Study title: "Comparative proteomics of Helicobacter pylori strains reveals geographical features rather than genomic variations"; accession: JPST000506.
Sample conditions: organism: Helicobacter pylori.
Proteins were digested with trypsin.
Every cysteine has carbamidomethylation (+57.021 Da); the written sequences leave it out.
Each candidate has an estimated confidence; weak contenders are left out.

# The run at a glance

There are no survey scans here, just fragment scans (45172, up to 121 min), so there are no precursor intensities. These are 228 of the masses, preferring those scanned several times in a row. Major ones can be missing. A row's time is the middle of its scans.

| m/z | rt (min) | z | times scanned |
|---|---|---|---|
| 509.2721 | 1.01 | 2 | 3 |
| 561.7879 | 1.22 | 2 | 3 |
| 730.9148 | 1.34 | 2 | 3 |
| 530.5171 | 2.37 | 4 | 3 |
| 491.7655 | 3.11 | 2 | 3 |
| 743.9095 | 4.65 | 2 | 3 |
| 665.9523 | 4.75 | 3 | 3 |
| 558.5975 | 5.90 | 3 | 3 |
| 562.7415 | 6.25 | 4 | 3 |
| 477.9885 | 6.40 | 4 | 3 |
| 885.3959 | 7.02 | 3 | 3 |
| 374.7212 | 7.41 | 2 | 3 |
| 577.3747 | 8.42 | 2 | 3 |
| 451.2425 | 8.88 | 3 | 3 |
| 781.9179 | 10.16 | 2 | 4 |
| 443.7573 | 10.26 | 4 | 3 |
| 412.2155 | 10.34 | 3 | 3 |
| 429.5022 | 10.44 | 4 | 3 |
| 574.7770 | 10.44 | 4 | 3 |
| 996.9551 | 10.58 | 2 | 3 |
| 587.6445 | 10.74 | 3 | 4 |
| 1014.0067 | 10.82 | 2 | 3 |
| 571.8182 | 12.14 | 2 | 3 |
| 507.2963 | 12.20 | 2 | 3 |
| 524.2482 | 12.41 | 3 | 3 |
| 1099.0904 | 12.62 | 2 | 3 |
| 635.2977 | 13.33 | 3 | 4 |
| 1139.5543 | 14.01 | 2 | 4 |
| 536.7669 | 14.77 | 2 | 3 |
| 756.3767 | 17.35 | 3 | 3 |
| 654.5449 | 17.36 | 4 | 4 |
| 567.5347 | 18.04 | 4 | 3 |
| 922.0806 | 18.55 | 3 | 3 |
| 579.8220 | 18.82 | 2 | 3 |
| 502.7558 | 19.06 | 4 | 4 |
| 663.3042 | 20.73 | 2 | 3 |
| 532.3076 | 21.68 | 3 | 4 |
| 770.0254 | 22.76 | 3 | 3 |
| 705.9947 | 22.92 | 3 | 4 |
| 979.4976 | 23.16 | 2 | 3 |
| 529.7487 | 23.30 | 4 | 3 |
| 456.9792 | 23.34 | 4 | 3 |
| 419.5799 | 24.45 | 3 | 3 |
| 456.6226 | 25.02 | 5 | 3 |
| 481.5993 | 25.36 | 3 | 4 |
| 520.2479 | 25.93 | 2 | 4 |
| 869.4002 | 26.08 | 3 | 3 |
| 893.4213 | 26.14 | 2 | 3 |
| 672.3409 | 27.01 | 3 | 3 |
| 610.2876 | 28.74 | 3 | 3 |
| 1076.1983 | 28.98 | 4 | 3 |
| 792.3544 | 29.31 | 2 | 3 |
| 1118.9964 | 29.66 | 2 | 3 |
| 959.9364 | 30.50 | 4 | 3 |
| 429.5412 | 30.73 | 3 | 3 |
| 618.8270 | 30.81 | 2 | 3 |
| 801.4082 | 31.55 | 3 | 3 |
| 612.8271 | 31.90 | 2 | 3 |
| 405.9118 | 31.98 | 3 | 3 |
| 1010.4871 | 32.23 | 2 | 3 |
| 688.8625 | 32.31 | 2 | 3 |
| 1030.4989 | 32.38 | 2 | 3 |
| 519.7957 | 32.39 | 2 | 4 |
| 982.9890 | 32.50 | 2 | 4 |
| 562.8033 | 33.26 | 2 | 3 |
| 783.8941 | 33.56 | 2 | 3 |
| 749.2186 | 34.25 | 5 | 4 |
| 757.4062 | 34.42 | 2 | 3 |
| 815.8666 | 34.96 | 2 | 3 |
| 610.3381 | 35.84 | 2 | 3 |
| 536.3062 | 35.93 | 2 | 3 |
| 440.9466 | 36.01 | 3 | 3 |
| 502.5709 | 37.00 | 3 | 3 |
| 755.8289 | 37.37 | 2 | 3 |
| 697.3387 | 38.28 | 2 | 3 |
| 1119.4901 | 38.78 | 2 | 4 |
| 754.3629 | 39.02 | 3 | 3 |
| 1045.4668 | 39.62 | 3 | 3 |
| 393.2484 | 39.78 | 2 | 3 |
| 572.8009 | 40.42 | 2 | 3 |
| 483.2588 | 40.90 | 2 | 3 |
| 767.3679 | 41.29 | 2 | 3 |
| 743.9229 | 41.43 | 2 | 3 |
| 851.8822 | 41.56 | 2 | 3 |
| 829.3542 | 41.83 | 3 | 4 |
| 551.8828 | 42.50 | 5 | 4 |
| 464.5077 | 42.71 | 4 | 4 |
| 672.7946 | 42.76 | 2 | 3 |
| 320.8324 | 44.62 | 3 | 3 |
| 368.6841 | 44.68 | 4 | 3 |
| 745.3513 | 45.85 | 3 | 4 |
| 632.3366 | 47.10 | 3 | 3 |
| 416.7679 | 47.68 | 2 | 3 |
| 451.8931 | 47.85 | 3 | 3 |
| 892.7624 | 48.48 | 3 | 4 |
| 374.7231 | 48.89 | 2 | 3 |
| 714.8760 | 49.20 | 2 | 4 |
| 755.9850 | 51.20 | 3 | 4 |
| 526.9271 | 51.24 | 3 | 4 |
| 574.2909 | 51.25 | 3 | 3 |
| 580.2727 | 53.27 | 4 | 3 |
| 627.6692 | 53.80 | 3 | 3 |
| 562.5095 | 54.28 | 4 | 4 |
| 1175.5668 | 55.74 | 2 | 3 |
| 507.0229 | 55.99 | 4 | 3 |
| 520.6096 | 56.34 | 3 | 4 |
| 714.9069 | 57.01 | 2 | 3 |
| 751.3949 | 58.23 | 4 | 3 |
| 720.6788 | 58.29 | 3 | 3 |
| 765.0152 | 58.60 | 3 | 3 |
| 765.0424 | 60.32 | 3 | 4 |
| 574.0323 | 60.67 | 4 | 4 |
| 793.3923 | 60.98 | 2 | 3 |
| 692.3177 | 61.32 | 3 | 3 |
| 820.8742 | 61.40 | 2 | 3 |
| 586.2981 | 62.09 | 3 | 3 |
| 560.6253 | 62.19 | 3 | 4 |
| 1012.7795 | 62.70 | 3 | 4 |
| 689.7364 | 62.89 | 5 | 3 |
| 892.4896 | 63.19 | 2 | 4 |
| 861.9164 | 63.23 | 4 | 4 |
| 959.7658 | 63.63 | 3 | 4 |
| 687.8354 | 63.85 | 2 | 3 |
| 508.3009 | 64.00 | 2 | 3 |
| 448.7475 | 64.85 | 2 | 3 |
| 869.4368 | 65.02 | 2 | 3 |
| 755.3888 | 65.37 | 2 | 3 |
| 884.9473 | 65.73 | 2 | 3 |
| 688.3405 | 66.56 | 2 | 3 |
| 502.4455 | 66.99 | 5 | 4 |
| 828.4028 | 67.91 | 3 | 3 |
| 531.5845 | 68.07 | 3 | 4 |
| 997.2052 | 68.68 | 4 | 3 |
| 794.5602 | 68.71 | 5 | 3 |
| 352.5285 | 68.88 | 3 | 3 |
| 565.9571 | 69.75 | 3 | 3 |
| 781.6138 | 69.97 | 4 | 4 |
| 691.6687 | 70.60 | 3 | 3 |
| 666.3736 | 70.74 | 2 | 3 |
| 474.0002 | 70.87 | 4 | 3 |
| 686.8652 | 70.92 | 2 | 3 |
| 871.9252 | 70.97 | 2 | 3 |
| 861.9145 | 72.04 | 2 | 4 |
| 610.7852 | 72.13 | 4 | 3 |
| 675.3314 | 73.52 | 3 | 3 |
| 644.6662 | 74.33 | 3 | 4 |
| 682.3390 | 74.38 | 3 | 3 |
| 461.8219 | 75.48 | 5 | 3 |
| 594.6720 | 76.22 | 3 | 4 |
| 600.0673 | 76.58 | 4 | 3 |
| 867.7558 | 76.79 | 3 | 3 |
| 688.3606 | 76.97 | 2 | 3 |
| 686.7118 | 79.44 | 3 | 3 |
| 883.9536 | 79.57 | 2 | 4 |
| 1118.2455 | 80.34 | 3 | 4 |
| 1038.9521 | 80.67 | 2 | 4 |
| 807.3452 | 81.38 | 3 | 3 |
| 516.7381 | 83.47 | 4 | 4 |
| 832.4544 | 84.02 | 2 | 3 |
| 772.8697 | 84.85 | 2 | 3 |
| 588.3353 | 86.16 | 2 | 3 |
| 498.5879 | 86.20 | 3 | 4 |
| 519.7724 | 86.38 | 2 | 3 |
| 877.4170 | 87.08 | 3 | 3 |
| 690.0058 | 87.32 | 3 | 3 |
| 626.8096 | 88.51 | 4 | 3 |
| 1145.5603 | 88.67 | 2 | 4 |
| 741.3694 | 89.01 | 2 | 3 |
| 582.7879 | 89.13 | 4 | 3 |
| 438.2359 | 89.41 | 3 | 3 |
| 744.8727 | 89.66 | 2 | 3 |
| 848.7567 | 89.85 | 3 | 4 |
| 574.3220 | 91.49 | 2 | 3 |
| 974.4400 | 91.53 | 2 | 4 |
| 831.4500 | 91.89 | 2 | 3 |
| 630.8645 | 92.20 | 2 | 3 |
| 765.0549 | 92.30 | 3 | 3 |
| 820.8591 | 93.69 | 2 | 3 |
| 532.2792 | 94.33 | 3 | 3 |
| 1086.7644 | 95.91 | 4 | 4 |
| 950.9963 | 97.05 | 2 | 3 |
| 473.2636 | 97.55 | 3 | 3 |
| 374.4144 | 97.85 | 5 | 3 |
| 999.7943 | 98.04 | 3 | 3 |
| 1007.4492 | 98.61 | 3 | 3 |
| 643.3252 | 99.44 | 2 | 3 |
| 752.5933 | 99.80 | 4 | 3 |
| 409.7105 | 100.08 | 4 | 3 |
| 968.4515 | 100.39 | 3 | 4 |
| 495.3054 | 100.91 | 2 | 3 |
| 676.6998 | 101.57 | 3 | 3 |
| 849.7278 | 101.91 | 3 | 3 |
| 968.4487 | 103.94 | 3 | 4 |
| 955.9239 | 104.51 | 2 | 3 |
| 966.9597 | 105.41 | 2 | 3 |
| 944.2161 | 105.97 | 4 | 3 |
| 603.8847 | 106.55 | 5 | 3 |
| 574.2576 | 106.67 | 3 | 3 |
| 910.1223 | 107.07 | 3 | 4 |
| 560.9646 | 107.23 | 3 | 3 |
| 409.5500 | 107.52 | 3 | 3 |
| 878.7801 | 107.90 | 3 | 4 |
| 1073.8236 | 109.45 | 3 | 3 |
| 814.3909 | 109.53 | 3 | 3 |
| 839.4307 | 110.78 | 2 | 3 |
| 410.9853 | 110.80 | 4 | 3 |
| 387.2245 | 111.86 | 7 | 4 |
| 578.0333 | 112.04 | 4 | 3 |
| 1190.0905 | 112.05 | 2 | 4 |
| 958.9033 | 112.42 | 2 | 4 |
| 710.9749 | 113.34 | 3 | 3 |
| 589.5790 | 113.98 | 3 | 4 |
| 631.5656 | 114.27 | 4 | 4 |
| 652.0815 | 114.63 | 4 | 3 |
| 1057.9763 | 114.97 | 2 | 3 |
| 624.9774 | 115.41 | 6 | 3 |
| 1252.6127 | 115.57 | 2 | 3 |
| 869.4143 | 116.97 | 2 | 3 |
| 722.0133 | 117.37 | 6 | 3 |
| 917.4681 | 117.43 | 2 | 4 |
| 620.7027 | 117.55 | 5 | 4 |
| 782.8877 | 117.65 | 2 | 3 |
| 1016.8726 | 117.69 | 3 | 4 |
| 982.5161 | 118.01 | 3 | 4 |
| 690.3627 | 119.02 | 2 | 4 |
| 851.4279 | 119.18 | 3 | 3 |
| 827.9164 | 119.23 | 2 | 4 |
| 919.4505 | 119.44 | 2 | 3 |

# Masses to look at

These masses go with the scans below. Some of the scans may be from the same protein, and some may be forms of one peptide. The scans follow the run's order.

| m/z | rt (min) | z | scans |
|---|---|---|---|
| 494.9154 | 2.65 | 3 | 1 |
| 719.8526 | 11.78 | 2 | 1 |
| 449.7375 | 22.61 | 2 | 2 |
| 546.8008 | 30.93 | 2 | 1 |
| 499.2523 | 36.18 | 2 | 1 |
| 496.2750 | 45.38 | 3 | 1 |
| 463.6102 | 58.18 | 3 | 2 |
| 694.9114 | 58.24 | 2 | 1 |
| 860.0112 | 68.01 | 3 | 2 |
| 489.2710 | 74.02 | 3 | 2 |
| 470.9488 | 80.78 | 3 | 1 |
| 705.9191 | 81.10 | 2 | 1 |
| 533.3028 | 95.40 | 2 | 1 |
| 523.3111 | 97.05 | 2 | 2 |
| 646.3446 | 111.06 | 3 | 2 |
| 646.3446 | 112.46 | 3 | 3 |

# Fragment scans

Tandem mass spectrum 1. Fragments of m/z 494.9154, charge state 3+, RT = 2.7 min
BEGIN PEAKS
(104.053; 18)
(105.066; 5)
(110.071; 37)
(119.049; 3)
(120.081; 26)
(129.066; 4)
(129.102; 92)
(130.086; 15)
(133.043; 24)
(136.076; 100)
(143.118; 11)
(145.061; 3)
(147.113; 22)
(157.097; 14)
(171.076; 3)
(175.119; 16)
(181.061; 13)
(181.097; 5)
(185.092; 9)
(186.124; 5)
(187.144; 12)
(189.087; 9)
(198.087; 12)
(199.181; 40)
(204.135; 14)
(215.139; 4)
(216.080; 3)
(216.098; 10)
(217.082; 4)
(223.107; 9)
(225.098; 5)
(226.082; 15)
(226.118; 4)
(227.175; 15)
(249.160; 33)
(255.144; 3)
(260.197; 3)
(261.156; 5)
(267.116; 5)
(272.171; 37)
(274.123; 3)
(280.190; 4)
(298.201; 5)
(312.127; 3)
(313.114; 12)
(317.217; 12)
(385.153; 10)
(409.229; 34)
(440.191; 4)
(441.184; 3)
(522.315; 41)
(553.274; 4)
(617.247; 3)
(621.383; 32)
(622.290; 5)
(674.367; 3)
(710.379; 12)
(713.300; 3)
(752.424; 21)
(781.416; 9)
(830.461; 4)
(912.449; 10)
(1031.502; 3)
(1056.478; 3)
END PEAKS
Fragment assignments:
- y1 +R, 175.119
- y2 +P, 272.171
- y3 +H, 409.229
- y4 +L, 522.315
- y5 +V, 621.383
- y6 +M, 752.424
- y7 +C, 912.449
- y2-NH3, 255.144
- b2-H2O, 225.098
- b2-NH3, 226.082
- b3-H2O, 312.127
- b3-NH3, 313.114
- b4-H2O, 440.191
- b5-H2O, 553.274
- b6-H2O, 713.300
- imm M, 104.053
- imm H, 110.071
- imm C(cam), 133.043
Top candidate: QNSQLCMVLHPR [near certain]

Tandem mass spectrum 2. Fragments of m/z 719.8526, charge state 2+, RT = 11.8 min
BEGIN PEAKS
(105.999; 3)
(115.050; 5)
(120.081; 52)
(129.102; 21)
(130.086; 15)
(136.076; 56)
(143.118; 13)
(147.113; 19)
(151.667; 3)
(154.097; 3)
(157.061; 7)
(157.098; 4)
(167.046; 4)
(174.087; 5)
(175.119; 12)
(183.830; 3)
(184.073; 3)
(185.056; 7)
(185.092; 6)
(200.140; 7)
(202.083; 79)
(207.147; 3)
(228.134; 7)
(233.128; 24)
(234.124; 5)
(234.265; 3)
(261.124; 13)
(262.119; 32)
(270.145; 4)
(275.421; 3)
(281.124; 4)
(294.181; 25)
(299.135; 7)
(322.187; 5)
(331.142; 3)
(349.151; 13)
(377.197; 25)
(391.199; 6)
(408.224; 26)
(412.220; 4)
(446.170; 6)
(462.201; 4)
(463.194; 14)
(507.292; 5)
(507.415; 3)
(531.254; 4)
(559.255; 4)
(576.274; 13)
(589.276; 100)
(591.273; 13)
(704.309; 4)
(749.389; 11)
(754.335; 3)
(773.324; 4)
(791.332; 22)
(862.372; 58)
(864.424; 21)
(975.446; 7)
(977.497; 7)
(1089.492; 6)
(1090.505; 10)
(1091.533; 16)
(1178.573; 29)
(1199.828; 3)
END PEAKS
Fragment assignments:
- y1 +K, 147.113
- y2 +F, 294.181
- y3 +N, 408.224
- y4 +V, 507.292
- y6 +NQ, 749.389
- y7 +D, 864.424
- y8 +L, 977.497
- y9 +N, 1091.533
- y10 +S, 1178.573
- b2 +YP, 261.124
- b4 +SN, 462.201
- y1-H2O, 129.102
- y1-NH3, 130.086
- y3-NH3, 391.199
- a2, 233.128
- internal PSN-H2O, 281.124
- internal PSN, 299.135
- internal PSNL, 412.220
- imm F, 120.081
- imm Y, 136.076
Top candidate: YPSNLDNQVNFK [near certain]
Likely co-fragmented peptide: SNFNIASDPDMAR/2 at m/z 719.33, with y1 175.119, b2 202.083, b3 349.151, y3 377.197, b4 463.194, b5 576.274, y5 589.276, y7 791.332, y8 862.372, y10 1089.492

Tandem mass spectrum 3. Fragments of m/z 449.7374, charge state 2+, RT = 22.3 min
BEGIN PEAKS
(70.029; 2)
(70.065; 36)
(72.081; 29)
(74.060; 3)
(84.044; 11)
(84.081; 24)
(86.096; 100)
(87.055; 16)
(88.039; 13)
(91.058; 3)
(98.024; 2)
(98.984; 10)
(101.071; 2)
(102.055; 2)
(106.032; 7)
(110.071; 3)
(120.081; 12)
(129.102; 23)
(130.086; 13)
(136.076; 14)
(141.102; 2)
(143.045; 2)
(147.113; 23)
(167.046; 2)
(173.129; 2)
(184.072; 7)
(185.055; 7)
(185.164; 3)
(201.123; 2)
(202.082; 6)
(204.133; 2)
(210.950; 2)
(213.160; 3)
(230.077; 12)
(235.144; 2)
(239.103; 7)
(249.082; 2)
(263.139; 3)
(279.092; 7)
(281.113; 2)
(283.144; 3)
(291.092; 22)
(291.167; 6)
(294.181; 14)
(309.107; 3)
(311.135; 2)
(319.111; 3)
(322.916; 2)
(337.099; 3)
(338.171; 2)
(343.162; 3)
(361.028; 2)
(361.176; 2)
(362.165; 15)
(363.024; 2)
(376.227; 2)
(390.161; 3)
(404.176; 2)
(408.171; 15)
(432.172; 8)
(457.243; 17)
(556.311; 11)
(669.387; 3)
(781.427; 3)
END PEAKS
Fragment assignments:
- y1 +K, 147.113
- y2 +F, 294.181
- y3 +Y, 457.243
- y4 +V, 556.311
- b2 +ND, 230.077
- b3 +L, 343.162
- y1-H2O, 129.102
- y1-NH3, 130.086
- a1, 87.055
- a2, 202.082
- internal LV-CO, 185.164
- internal LV, 213.160
- internal VY-CO, 235.144
- internal VY, 263.139
- imm V, 72.081
- imm K-NH3, 84.081
- imm L/I, 86.096
- imm D, 88.039
- imm F, 120.081
- imm Y, 136.076
Top candidate: NDLVYFK [near certain]

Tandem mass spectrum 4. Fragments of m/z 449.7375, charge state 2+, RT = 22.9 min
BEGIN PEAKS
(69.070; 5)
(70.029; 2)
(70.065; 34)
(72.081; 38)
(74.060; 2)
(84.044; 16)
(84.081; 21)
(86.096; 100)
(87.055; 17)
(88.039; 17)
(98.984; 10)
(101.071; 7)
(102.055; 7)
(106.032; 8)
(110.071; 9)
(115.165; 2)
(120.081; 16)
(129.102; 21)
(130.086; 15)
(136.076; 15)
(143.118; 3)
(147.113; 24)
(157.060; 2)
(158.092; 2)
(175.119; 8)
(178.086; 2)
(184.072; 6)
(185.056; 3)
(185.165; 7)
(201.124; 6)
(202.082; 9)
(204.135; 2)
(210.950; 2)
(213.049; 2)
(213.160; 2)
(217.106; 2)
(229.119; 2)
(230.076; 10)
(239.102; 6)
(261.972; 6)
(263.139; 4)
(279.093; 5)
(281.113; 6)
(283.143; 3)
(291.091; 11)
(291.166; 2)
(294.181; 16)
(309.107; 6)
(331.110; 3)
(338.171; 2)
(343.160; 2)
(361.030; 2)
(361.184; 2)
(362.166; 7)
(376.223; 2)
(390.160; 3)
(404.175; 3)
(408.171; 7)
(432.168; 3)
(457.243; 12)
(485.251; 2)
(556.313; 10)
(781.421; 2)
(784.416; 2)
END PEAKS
The same precursor as scan 3. The peaks in common include that scan's b2, b3, y1, y2, y3 and y4.
Fragment assignments:
- y1 +K, 147.113
- y2 +F, 294.181
- y3 +Y, 457.243
- y4 +V, 556.313
- y6 +DL, 784.416
- b2 +ND, 230.076
- b3 +L, 343.160
- y1-H2O, 129.102
- y1-NH3, 130.086
- b2-NH3, 213.049
- a1, 87.055
- a2, 202.082
- internal LV-CO, 185.165
- internal DL-CO, 201.124
- internal LV, 213.160
- internal DL, 229.119
- internal VY, 263.139
- internal LVY, 376.223
- imm V, 72.081
- imm K-NH3, 84.081
- imm L/I, 86.096
- imm D, 88.039
- imm F, 120.081
- imm Y, 136.076
Top candidate: NDLVYFK [near certain]

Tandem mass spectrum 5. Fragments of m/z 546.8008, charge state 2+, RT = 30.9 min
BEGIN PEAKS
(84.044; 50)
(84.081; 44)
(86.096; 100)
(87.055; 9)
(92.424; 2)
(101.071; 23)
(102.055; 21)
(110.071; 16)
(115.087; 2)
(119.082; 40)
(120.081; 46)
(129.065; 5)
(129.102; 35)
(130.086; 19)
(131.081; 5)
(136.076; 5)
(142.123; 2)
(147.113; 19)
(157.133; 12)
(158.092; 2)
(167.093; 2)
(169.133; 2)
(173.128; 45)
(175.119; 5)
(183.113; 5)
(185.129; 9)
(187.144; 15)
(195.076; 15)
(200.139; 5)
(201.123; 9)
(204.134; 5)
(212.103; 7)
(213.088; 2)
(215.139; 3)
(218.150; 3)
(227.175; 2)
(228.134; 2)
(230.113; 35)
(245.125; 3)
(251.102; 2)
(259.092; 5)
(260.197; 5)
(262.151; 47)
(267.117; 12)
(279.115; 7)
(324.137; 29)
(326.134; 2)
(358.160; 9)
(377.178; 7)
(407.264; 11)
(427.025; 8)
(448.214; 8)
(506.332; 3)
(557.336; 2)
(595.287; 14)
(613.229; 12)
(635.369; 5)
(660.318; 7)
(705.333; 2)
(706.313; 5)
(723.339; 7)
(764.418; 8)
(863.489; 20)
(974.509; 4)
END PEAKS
Fragment assignments:
- y1 +K, 147.113
- y2 +L, 260.197
- y3 +F, 407.264
- y4 +V, 506.332
- y5 +E, 635.369
- y6 +E, 764.418
- y7 +V, 863.489
- b2 +TQ, 230.113
- y1-H2O, 129.102
- y1-NH3, 130.086
- y8-NH3, 974.509
- b2-H2O, 212.103
- b2-NH3, 213.088
- internal VEE, 358.160
- imm E-H2O, 84.044
- imm K-NH3, 84.081
- imm L/I, 86.096
- imm Q, 101.071
- imm E, 102.055
- imm F, 120.081
Top candidate: TQVEEVFLK [near certain]

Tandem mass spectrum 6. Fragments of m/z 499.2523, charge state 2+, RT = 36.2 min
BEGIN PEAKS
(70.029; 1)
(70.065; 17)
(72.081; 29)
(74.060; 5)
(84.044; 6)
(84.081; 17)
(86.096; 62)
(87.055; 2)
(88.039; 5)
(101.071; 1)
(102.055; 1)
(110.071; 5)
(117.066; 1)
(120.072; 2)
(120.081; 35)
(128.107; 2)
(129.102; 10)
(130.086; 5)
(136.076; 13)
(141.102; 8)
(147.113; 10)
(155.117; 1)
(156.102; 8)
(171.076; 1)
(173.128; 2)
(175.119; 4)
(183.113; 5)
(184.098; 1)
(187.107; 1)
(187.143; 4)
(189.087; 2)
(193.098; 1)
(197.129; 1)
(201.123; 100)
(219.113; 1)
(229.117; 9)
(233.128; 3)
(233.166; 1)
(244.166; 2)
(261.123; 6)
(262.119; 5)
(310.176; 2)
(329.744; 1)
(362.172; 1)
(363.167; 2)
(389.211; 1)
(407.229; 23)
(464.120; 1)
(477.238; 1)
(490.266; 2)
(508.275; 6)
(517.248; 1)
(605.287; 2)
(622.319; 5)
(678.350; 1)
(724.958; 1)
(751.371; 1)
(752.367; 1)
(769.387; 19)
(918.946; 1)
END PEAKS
Fragment assignments:
- y1 +K, 147.113
- y2 +Y, 310.176
- y3 +P, 407.229
- y4 +T, 508.275
- y5 +N, 622.319
- y6 +F, 769.387
- b2 +DI, 229.117
- y1-H2O, 129.102
- y1-NH3, 130.086
- y4-H2O, 490.266
- y5-NH3, 605.287
- y6-H2O, 751.371
- y6-NH3, 752.367
- a1, 88.039
- a2, 201.123
- internal PY-CO, 233.128
- internal PY, 261.123
- internal FN, 262.119
- internal TPY, 362.172
- internal FNT, 363.167
- imm P, 70.065
- imm T, 74.060
- imm K-NH3, 84.081
- imm L/I, 86.096
- imm N, 87.055
- imm F, 120.081
- imm Y, 136.076
Top candidate: DIFNTPYK [near certain]

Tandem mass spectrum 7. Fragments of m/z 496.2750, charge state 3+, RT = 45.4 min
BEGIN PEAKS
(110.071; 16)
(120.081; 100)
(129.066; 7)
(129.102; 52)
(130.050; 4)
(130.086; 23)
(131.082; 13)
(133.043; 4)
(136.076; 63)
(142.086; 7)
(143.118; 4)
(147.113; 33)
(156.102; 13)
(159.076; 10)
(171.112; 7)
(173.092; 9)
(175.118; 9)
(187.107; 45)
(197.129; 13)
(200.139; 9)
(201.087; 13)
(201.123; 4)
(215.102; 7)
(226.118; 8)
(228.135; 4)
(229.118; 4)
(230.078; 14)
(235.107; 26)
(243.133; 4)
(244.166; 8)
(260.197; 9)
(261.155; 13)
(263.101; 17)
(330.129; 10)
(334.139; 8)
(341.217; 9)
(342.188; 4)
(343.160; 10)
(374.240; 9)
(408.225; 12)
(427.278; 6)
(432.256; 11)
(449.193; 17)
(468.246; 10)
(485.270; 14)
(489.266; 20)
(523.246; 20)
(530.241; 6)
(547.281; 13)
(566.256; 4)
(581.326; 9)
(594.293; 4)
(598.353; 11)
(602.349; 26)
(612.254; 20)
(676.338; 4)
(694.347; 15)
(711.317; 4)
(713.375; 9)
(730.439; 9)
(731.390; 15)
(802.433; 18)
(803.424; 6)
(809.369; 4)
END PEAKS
Fragment assignments:
- y1 +K, 147.113
- y2 +I, 260.197
- y3 +N, 374.240
- y4 +D, 489.266
- y5 +I, 602.349
- y6 +E, 731.390
- y7 +A, 802.433
- b4, 485.270
- b5 +L, 598.353
- y1-H2O, 129.102
- y1-NH3, 130.086
- y6-H2O, 713.375
- b4-NH3, 468.246
- b5-NH3, 581.326
- internal IDN, 343.160
Top candidate: KLENLSAEIDNIK [near certain]

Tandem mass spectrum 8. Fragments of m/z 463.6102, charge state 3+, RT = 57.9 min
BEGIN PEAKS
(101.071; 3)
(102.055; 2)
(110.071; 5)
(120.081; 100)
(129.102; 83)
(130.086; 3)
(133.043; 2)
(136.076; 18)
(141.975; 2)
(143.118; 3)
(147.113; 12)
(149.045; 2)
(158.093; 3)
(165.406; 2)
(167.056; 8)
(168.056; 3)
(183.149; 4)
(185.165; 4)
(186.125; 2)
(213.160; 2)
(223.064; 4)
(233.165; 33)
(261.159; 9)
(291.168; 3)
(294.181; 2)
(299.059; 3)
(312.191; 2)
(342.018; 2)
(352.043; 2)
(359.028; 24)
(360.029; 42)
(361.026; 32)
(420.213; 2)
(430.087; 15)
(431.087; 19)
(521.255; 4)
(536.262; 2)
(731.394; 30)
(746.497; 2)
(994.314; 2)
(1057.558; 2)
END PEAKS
Fragment assignments:
- y1 +K, 147.113
- y3 +GS, 291.168
- y4 +E, 420.213
- y5 +T, 521.255
- y7 +PL, 731.394
- b2 +FL, 261.159
- y1-H2O, 129.102
- y1-NH3, 130.086
- a2, 233.165
- internal PLT-H2O, 294.181
- internal PLT, 312.191
- imm E, 102.055
- imm F, 120.081
Top candidate: FLVGLKPLTEGSK [near certain]

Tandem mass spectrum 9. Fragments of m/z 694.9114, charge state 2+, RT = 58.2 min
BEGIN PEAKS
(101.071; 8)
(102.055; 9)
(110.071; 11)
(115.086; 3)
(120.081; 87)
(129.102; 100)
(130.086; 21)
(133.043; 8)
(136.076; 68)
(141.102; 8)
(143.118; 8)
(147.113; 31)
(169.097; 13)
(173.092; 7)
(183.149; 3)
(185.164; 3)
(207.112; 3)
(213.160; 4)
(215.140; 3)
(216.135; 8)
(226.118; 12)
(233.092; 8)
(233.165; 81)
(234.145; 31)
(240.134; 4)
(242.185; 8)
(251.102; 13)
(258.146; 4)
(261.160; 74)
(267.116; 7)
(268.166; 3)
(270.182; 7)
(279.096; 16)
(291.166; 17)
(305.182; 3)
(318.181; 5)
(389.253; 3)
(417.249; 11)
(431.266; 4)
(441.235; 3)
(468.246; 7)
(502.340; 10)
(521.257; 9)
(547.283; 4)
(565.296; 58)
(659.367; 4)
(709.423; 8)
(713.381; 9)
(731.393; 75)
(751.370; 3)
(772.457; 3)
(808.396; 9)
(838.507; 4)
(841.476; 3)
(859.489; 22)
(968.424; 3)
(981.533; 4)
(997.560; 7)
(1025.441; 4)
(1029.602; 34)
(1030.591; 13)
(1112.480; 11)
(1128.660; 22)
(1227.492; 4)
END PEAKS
Same neutral mass as scan 8, at another charge and at about the same time. The peaks in common include scan 8's b2, y1, y3, y5 and y7.
Fragment assignments:
- y1 +K, 147.113
- y2 +S, 234.145
- y3 +G, 291.166
- y5 +TE, 521.257
- y7 +PL, 731.393
- y8 +K, 859.489
- y10 +GL, 1029.602
- y11 +V, 1128.660
- b2 +FL, 261.160
- b4 +VG, 417.249
- y1-H2O, 129.102
- y1-NH3, 130.086
- y2-H2O, 216.135
- y7-H2O, 713.381
- y8-H2O, 841.476
- a2, 233.165
- a4, 389.253
- internal LV-CO, 185.164
- internal LV, 213.160
- internal LT, 215.140
- internal LK, 242.185
- internal LVG, 270.182
- internal PLTE, 441.235
- imm E, 102.055
- imm F, 120.081
Top candidate: FLVGLKPLTEGSK [near certain]

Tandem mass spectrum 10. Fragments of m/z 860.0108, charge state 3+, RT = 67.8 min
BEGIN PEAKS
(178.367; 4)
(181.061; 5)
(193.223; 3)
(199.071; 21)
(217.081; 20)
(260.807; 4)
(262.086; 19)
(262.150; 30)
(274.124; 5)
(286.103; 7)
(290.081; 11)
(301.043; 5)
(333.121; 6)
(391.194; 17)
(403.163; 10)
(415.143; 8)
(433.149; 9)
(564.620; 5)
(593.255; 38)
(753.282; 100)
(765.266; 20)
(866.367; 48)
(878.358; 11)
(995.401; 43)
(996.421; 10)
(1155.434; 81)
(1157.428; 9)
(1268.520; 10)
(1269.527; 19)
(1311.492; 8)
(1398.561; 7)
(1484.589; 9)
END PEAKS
Fragment assignments:
- y2 +SR, 262.150
- y3 +E, 391.194
- y5 +SD, 593.255
- y6 +C, 753.282
- y7 +I, 866.367
- y8 +E, 995.401
- y9 +C, 1155.434
- y10 +I, 1268.520
- y12 +SE, 1484.589
- b2 +TC, 262.086
- b3 +A, 333.121
- b7, 765.266
- b8 +L, 878.358
- internal SE-H2O, 199.071
- internal SE, 217.081
- internal IC, 274.124
- internal CE, 290.081
- internal EIC, 403.163
- internal ASCN, 433.149
Top candidate: TCASCNALSESEICEICSDESR [near certain]

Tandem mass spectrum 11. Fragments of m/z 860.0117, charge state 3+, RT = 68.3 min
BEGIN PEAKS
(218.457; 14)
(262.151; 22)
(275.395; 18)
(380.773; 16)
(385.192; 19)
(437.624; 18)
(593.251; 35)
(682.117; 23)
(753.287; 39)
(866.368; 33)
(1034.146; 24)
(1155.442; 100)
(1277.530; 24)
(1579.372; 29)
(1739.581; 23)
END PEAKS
Same precursor as scan 10. Shared peaks include that scan's y2, y5, y6, y7 and y9.
Fragment assignments:
- y2 +SR, 262.151
- y5 +SDE, 593.251
- y6 +C, 753.287
- y7 +I, 866.368
- y9 +CE, 1155.442
Top candidate: TCASCNALSESEICEICSDESR [toss-up]

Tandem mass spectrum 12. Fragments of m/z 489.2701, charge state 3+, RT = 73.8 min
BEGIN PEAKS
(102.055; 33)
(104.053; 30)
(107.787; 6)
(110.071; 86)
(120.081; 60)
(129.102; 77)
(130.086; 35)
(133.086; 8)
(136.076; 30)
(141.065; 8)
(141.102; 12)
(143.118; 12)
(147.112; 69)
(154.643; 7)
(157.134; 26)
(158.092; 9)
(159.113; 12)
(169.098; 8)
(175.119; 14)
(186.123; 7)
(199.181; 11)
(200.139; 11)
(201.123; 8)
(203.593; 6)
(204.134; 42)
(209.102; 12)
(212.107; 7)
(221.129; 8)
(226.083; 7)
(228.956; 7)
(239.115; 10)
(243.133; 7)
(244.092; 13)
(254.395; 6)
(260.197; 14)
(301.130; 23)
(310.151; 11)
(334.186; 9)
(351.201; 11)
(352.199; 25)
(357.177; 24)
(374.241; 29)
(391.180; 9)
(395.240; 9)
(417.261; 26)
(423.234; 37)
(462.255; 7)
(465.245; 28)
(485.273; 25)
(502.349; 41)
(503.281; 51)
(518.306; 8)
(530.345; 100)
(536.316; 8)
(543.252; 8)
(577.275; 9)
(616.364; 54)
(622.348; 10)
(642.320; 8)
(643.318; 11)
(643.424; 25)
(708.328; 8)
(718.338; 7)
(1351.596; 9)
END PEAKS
Fragment assignments:
- y1 +K, 147.112
- y2 +L, 260.197
- y3 +N, 374.241
- y4 +E, 503.281
- y5 +L, 616.364
- b3 +ITH, 352.199
- b4 +A, 423.234
- b5 +L, 536.316
- y1-H2O, 129.102
- y1-NH3, 130.086
- y4-H2O, 485.273
- b3-H2O, 334.186
- b5-H2O, 518.306
- a4, 395.240
- internal THA, 310.151
- internal LEN, 357.177
- imm E, 102.055
- imm H, 110.071
Top candidate: ITHALENALENLK [toss-up]; else LTHALENALENLK [toss-up]
Leucine and isoleucine cannot be told apart here.

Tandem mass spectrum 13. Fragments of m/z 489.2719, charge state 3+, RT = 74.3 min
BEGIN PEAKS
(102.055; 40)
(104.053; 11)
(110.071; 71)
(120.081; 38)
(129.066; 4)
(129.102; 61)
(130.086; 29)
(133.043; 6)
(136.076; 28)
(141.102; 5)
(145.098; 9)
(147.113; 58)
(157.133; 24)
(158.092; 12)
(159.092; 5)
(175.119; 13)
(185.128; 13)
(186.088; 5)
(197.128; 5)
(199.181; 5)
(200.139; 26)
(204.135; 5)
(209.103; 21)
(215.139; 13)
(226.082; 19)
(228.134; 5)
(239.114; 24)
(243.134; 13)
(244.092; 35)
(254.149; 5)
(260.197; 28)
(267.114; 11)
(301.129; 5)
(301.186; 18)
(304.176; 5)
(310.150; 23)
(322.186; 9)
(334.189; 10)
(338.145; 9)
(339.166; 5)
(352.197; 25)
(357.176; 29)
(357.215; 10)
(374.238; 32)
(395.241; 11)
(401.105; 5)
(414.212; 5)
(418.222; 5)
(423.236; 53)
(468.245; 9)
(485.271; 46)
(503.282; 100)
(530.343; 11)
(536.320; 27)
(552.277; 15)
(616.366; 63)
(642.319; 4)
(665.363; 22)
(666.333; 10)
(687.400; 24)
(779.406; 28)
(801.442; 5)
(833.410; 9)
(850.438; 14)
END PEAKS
Fragment assignments:
- y1 +K, 147.113
- y2 +L, 260.197
- y3 +N, 374.238
- y4 +E, 503.282
- y5 +L, 616.366
- y6 +A, 687.400
- y7 +N, 801.442
- b2 +IT, 215.139
- b3 +H, 352.197
- b4 +A, 423.236
- b5 +L, 536.320
- b6 +E, 665.363
- b7 +N, 779.406
- b8 +A, 850.438
- y1-H2O, 129.102
- y1-NH3, 130.086
- y3-NH3, 357.215
- y4-H2O, 485.271
- b2-H2O, 197.128
- b3-H2O, 334.189
- b8-NH3, 833.410
- a4, 395.241
- internal AL-CO, 157.133
- internal NA-CO, 158.092
- internal AL, 185.128
- internal NA, 186.088
- internal NL-CO, 200.139
- internal HA, 209.103
- internal EN-H2O, 226.082
- internal NL, 228.134
- internal TH, 239.114
- internal LE, 243.134
- internal EN, 244.092
- internal THA, 310.150
- internal HAL, 322.186
- internal LEN-H2O, 339.166
- internal LEN, 357.176
- imm E, 102.055
- imm H, 110.071
Top candidate: ITHALENALENLK [toss-up]; else LTHALENALENLK [toss-up]
Leucine and isoleucine cannot be told apart here.

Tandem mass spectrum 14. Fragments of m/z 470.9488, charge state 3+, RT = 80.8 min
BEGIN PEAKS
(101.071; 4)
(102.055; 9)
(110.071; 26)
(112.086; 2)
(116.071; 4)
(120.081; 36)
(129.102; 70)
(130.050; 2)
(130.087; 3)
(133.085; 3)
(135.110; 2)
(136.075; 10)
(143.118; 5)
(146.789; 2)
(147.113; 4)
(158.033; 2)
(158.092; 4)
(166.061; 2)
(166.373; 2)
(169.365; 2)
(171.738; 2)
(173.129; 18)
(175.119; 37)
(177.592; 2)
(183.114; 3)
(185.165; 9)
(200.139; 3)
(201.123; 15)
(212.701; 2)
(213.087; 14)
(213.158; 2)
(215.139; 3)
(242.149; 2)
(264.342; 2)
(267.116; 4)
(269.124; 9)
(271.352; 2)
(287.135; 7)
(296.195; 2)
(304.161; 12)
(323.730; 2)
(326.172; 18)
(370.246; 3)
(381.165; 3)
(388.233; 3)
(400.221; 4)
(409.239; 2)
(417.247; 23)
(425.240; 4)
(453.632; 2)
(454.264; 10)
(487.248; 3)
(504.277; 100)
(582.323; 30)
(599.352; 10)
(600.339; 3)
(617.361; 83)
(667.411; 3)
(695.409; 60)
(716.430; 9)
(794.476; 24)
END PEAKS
Fragment assignments:
- y1 +R, 175.119
- y2 +E, 304.161
- y3 +L, 417.247
- y4 +S, 504.277
- y5 +L, 617.361
- y6 +V, 716.430
- b3 +AGI, 242.149
- b4 +K, 370.246
- b6 +PD, 582.323
- b7 +I, 695.409
- b8 +V, 794.476
- y1-NH3, 158.092
- y2-NH3, 287.135
- y3-NH3, 400.221
- y4-NH3, 487.248
- y5-H2O, 599.352
- y5-NH3, 600.339
- a2, 101.071
- a7, 667.411
- internal LS-CO, 173.129
- internal LS-H2O, 183.114
- internal IV-CO, 185.165
- internal LS, 201.123
- internal PD, 213.087
- internal IV, 213.158
- internal PDI, 326.172
- internal PDIV, 425.240
- internal IKPD, 454.264
- imm E, 102.055
- imm R-NH3, 112.086
Top candidate: AGIKPDIVLSLER [near certain]

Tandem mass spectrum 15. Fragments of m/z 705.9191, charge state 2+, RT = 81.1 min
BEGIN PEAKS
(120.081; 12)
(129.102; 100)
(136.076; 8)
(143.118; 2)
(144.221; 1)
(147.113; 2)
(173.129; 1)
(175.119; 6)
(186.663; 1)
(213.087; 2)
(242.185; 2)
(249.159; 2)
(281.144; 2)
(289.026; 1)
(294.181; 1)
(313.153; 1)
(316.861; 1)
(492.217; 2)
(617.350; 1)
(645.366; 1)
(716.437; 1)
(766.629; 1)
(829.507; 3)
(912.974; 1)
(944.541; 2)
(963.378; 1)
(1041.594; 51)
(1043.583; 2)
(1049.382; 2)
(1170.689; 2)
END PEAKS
Same neutral mass as scan 14, in a different charge state and at about the same time. The peaks in common include scan 14's y1, y5 and y6.
Fragment assignments:
- y1 +R, 175.119
- y5, 617.350
- y6 +V, 716.437
- y7 +I, 829.507
- y8 +D, 944.541
- y9 +P, 1041.594
Top candidate: AGIKPDIVLSLER [near certain]

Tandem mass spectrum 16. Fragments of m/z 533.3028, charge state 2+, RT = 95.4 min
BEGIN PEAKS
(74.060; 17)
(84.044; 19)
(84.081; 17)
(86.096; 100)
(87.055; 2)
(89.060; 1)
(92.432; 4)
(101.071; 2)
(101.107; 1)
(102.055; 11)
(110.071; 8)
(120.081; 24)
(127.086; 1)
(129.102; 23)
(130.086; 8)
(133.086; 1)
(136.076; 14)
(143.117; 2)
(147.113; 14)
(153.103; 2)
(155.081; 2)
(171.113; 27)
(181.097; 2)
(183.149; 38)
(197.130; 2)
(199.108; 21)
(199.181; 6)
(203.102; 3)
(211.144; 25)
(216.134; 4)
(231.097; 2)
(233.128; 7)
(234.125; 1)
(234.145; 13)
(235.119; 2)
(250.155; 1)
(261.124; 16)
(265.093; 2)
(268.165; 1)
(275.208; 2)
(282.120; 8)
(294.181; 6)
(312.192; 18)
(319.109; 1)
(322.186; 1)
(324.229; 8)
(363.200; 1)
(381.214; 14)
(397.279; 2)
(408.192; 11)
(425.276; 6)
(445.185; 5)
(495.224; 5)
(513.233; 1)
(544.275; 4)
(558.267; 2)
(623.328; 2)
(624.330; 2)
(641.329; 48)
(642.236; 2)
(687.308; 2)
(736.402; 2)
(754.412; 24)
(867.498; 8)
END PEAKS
Fragment assignments:
- y1 +K, 147.113
- y2 +S, 234.145
- y3 +F, 381.214
- y4 +Y, 544.275
- y5 +P, 641.329
- y6 +L, 754.412
- y7 +I, 867.498
- b2 +TP, 199.108
- b3 +I, 312.192
- b4 +L, 425.276
- y1-H2O, 129.102
- y1-NH3, 130.086
- y2-H2O, 216.134
- y3-H2O, 363.200
- y6-H2O, 736.402
- b2-H2O, 181.097
- b3-H2O, 294.181
- a1, 74.060
- a2, 171.113
- a4, 397.279
- internal PI-CO, 183.149
- internal PI, 211.144
- internal PY-CO, 233.128
- internal PY, 261.124
- internal PIL, 324.229
- internal PYF, 408.192
- internal PYFS, 495.224
- imm K-NH3, 84.081
- imm L/I, 86.096
- imm K, 101.107
- imm F, 120.081
- imm Y, 136.076
Top candidate: TPILPYFSK [near certain]

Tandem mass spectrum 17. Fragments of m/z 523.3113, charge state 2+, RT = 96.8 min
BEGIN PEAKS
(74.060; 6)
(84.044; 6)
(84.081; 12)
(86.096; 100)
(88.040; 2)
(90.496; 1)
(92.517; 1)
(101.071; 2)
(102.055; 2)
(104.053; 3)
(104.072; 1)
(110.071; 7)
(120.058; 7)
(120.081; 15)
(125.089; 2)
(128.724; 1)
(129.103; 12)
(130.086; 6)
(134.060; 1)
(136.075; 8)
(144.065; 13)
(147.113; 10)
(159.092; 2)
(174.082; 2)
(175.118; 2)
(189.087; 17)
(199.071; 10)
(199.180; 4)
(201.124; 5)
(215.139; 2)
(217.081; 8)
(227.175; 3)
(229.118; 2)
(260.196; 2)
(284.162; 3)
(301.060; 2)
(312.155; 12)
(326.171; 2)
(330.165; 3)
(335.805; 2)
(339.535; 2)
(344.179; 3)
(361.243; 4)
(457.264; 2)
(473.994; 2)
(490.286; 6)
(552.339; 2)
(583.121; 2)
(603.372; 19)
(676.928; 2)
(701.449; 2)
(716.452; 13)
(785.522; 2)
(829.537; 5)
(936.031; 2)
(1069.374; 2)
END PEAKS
Fragment assignments:
- y1 +K, 147.113
- y2 +L, 260.196
- y3 +T, 361.243
- y4 +E, 490.286
- y5 +L, 603.372
- y6 +I, 716.452
- y7 +L, 829.537
- b2 +DT, 217.081
- b3 +L, 330.165
- y1-H2O, 129.103
- y1-NH3, 130.086
- b2-H2O, 199.071
- b3-H2O, 312.155
- a1, 88.040
- a2, 189.087
- internal LI-CO, 199.180
- internal TL, 215.139
- internal LI, 227.175
- internal LET-H2O, 326.171
- internal LET, 344.179
- internal ILET, 457.264
- imm T, 74.060
- imm E-H2O, 84.044
- imm K-NH3, 84.081
- imm L/I, 86.096
- imm E, 102.055
Top candidate: DTLILETLK [near certain]

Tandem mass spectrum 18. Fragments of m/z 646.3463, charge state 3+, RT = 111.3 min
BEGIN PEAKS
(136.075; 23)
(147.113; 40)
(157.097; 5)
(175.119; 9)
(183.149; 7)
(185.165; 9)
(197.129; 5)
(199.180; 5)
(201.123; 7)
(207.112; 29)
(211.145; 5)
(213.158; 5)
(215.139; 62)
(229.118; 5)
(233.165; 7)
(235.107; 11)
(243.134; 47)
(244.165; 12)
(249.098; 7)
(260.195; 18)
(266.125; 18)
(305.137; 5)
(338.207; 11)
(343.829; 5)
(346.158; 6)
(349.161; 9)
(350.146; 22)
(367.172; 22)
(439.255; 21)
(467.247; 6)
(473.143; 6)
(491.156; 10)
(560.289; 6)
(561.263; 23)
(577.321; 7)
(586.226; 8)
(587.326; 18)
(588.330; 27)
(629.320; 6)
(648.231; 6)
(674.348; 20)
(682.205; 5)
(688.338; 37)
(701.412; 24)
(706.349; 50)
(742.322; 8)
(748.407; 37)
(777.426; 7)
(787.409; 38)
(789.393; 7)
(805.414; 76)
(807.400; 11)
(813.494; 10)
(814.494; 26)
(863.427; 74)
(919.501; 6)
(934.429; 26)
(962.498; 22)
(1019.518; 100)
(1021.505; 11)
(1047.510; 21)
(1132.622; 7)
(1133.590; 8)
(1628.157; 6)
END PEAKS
Fragment assignments:
- y1 +K, 147.113
- y2 +I, 260.195
- y6, 748.407
- y7 +D, 863.427
- y8 +V, 962.498
- y9 +G, 1019.518
- y10 +I, 1132.622
- b2 +QH, 266.125
- b3 +T, 367.172
- b6 +PLE, 706.349
- b7 +V, 805.414
- y14-NH3 2+, 777.426
- b2-NH3, 249.098
- b3-H2O, 349.161
- b3-NH3, 350.146
- b5-NH3, 560.289
- b6-H2O, 688.338
- b7-H2O, 787.409
- internal GV, 157.097
- internal PL-CO, 183.149
- internal VI-CO, 185.165
- internal TL-H2O, 197.129
- internal EV-CO, 201.123
- internal PL, 211.145
- internal VI, 213.158
- internal TL, 215.139
- internal EV, 229.118
- internal LE, 243.134
- internal PLEV, 439.255
- internal DCNT, 491.156
Top candidate: QHTPLEVIGVDCNTLIK [near certain]

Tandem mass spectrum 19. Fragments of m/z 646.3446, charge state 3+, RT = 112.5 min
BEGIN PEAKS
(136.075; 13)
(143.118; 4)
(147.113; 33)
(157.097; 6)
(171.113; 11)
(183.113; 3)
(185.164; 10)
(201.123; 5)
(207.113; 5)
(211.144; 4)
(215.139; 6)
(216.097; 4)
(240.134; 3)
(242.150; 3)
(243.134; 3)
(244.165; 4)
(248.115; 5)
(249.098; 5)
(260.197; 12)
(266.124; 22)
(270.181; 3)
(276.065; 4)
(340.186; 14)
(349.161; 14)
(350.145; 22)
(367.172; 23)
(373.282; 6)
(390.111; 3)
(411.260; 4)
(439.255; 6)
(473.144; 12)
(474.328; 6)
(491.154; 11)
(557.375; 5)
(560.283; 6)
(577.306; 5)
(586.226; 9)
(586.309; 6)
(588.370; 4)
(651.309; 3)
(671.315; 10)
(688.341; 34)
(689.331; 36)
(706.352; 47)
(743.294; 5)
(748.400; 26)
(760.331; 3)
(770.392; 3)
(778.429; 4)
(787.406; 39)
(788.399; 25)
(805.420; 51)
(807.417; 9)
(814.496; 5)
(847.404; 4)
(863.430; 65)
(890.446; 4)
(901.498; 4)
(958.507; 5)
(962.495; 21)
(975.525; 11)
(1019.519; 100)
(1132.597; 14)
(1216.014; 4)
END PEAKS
The same precursor as scan 18. The peaks in common include that scan's b7, y1, y2, y6, y7, y8, y9 and y10.
Fragment assignments:
- y1 +K, 147.113
- y2 +I, 260.197
- y3 +L, 373.282
- y4 +T, 474.328
- y5 +N, 588.370
- y6 +C, 748.400
- y7 +D, 863.430
- y8 +V, 962.495
- y9 +G, 1019.519
- y10 +I, 1132.597
- b2 +QH, 266.124
- b3 +T, 367.172
- b5 +PL, 577.306
- b6 +E, 706.352
- b7 +V, 805.420
- b9 +IG, 975.525
- b2-H2O, 248.115
- b2-NH3, 249.098
- b3-H2O, 349.161
- b3-NH3, 350.145
- b5-NH3, 560.283
- b6-H2O, 688.341
- b6-NH3, 689.331
- b7-H2O, 787.406
- b7-NH3, 788.399
- b9-NH3, 958.507
- b11-H2O 2+, 586.309
- internal IG-CO, 143.118
- internal GV, 157.097
- internal IG, 171.113
- internal PL, 211.144
- internal TL, 215.139
- internal NT, 216.097
- internal LE, 243.134
- internal VIG, 270.181
- internal DC, 276.065
- internal PLE, 340.186
- internal PLEV, 439.255
- internal DCNT, 491.154
Top candidate: QHTPLEVIGVDCNTLIK [near certain]

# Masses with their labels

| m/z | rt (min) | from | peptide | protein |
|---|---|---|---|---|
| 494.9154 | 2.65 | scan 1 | QNSQLCMVLHPR | recR |
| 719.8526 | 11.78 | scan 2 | YPSNLDNQVNFK | Agmatine deiminase (A0A7K1NZR9) |
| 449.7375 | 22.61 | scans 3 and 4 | NDLVYFK | Uncharacterized protein (A0AAE7PL78) |
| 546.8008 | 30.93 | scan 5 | TQVEEVFLK | DUF115 domain-containing protein (A0AAN1JZU5) |
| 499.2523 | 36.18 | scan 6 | DIFNTPYK | DUF115 domain-containing protein (A0AAN1JZU5) |
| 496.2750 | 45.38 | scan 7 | KLENLSAEIDNIK | DUF115 domain-containing protein (A0AAN1JZU5) |
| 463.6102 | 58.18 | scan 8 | FLVGLKPLTEGSK | Uncharacterized protein (A0AAE7PL78) |
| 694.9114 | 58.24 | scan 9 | FLVGLKPLTEGSK | Uncharacterized protein (A0AAE7PL78) |
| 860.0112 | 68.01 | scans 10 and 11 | TCASCNALSESEICEICSDESR | recR |
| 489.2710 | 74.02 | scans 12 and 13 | ITHALENALENLK (I or L uncertain) | recR |
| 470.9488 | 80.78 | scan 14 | AGIKPDIVLSLER | DUF115 domain-containing protein (A0AAN1JZU5) |
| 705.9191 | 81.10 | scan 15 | AGIKPDIVLSLER | DUF115 domain-containing protein (A0AAN1JZU5) |
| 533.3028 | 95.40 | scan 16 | TPILPYFSK | Uncharacterized protein (A0AAE7PL78) |
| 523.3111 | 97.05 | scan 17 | DTLILETLK | Agmatine deiminase (A0A7K1NZR9) |
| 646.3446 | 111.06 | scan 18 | QHTPLEVIGVDCNTLIK | Agmatine deiminase (A0A7K1NZR9) |
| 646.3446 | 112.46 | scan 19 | QHTPLEVIGVDCNTLIK | Agmatine deiminase (A0A7K1NZR9) |

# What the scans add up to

- Scans 1, 10, 12 and 13: 3 peptides of Recombination protein RecR (recR, A0AB73S9J2). These scans cover residues 47-93 of its 193 residues. Scan 11 may belong here too.
- Scans 2, 17, 18 and 19: 3 peptides of Agmatine deiminase (F7218_03445, A0A7K1NZR9). These scans cover residues 110-121 and 292-317 of its 330 residues.
- Scans 3, 4, 8, 9 and 16: 3 peptides of Uncharacterized protein (HG562_00700, A0AAE7PL78). These scans cover residues 36-42 and 67-88 of its 193 residues.
- Scans 5, 6, 7, 14 and 15: 4 peptides of DUF115 domain-containing protein (C2842_00610, A0AAN1JZU5). These scans cover residues 272-284, 430-437, 507-515 and 539-551 of its 628 residues.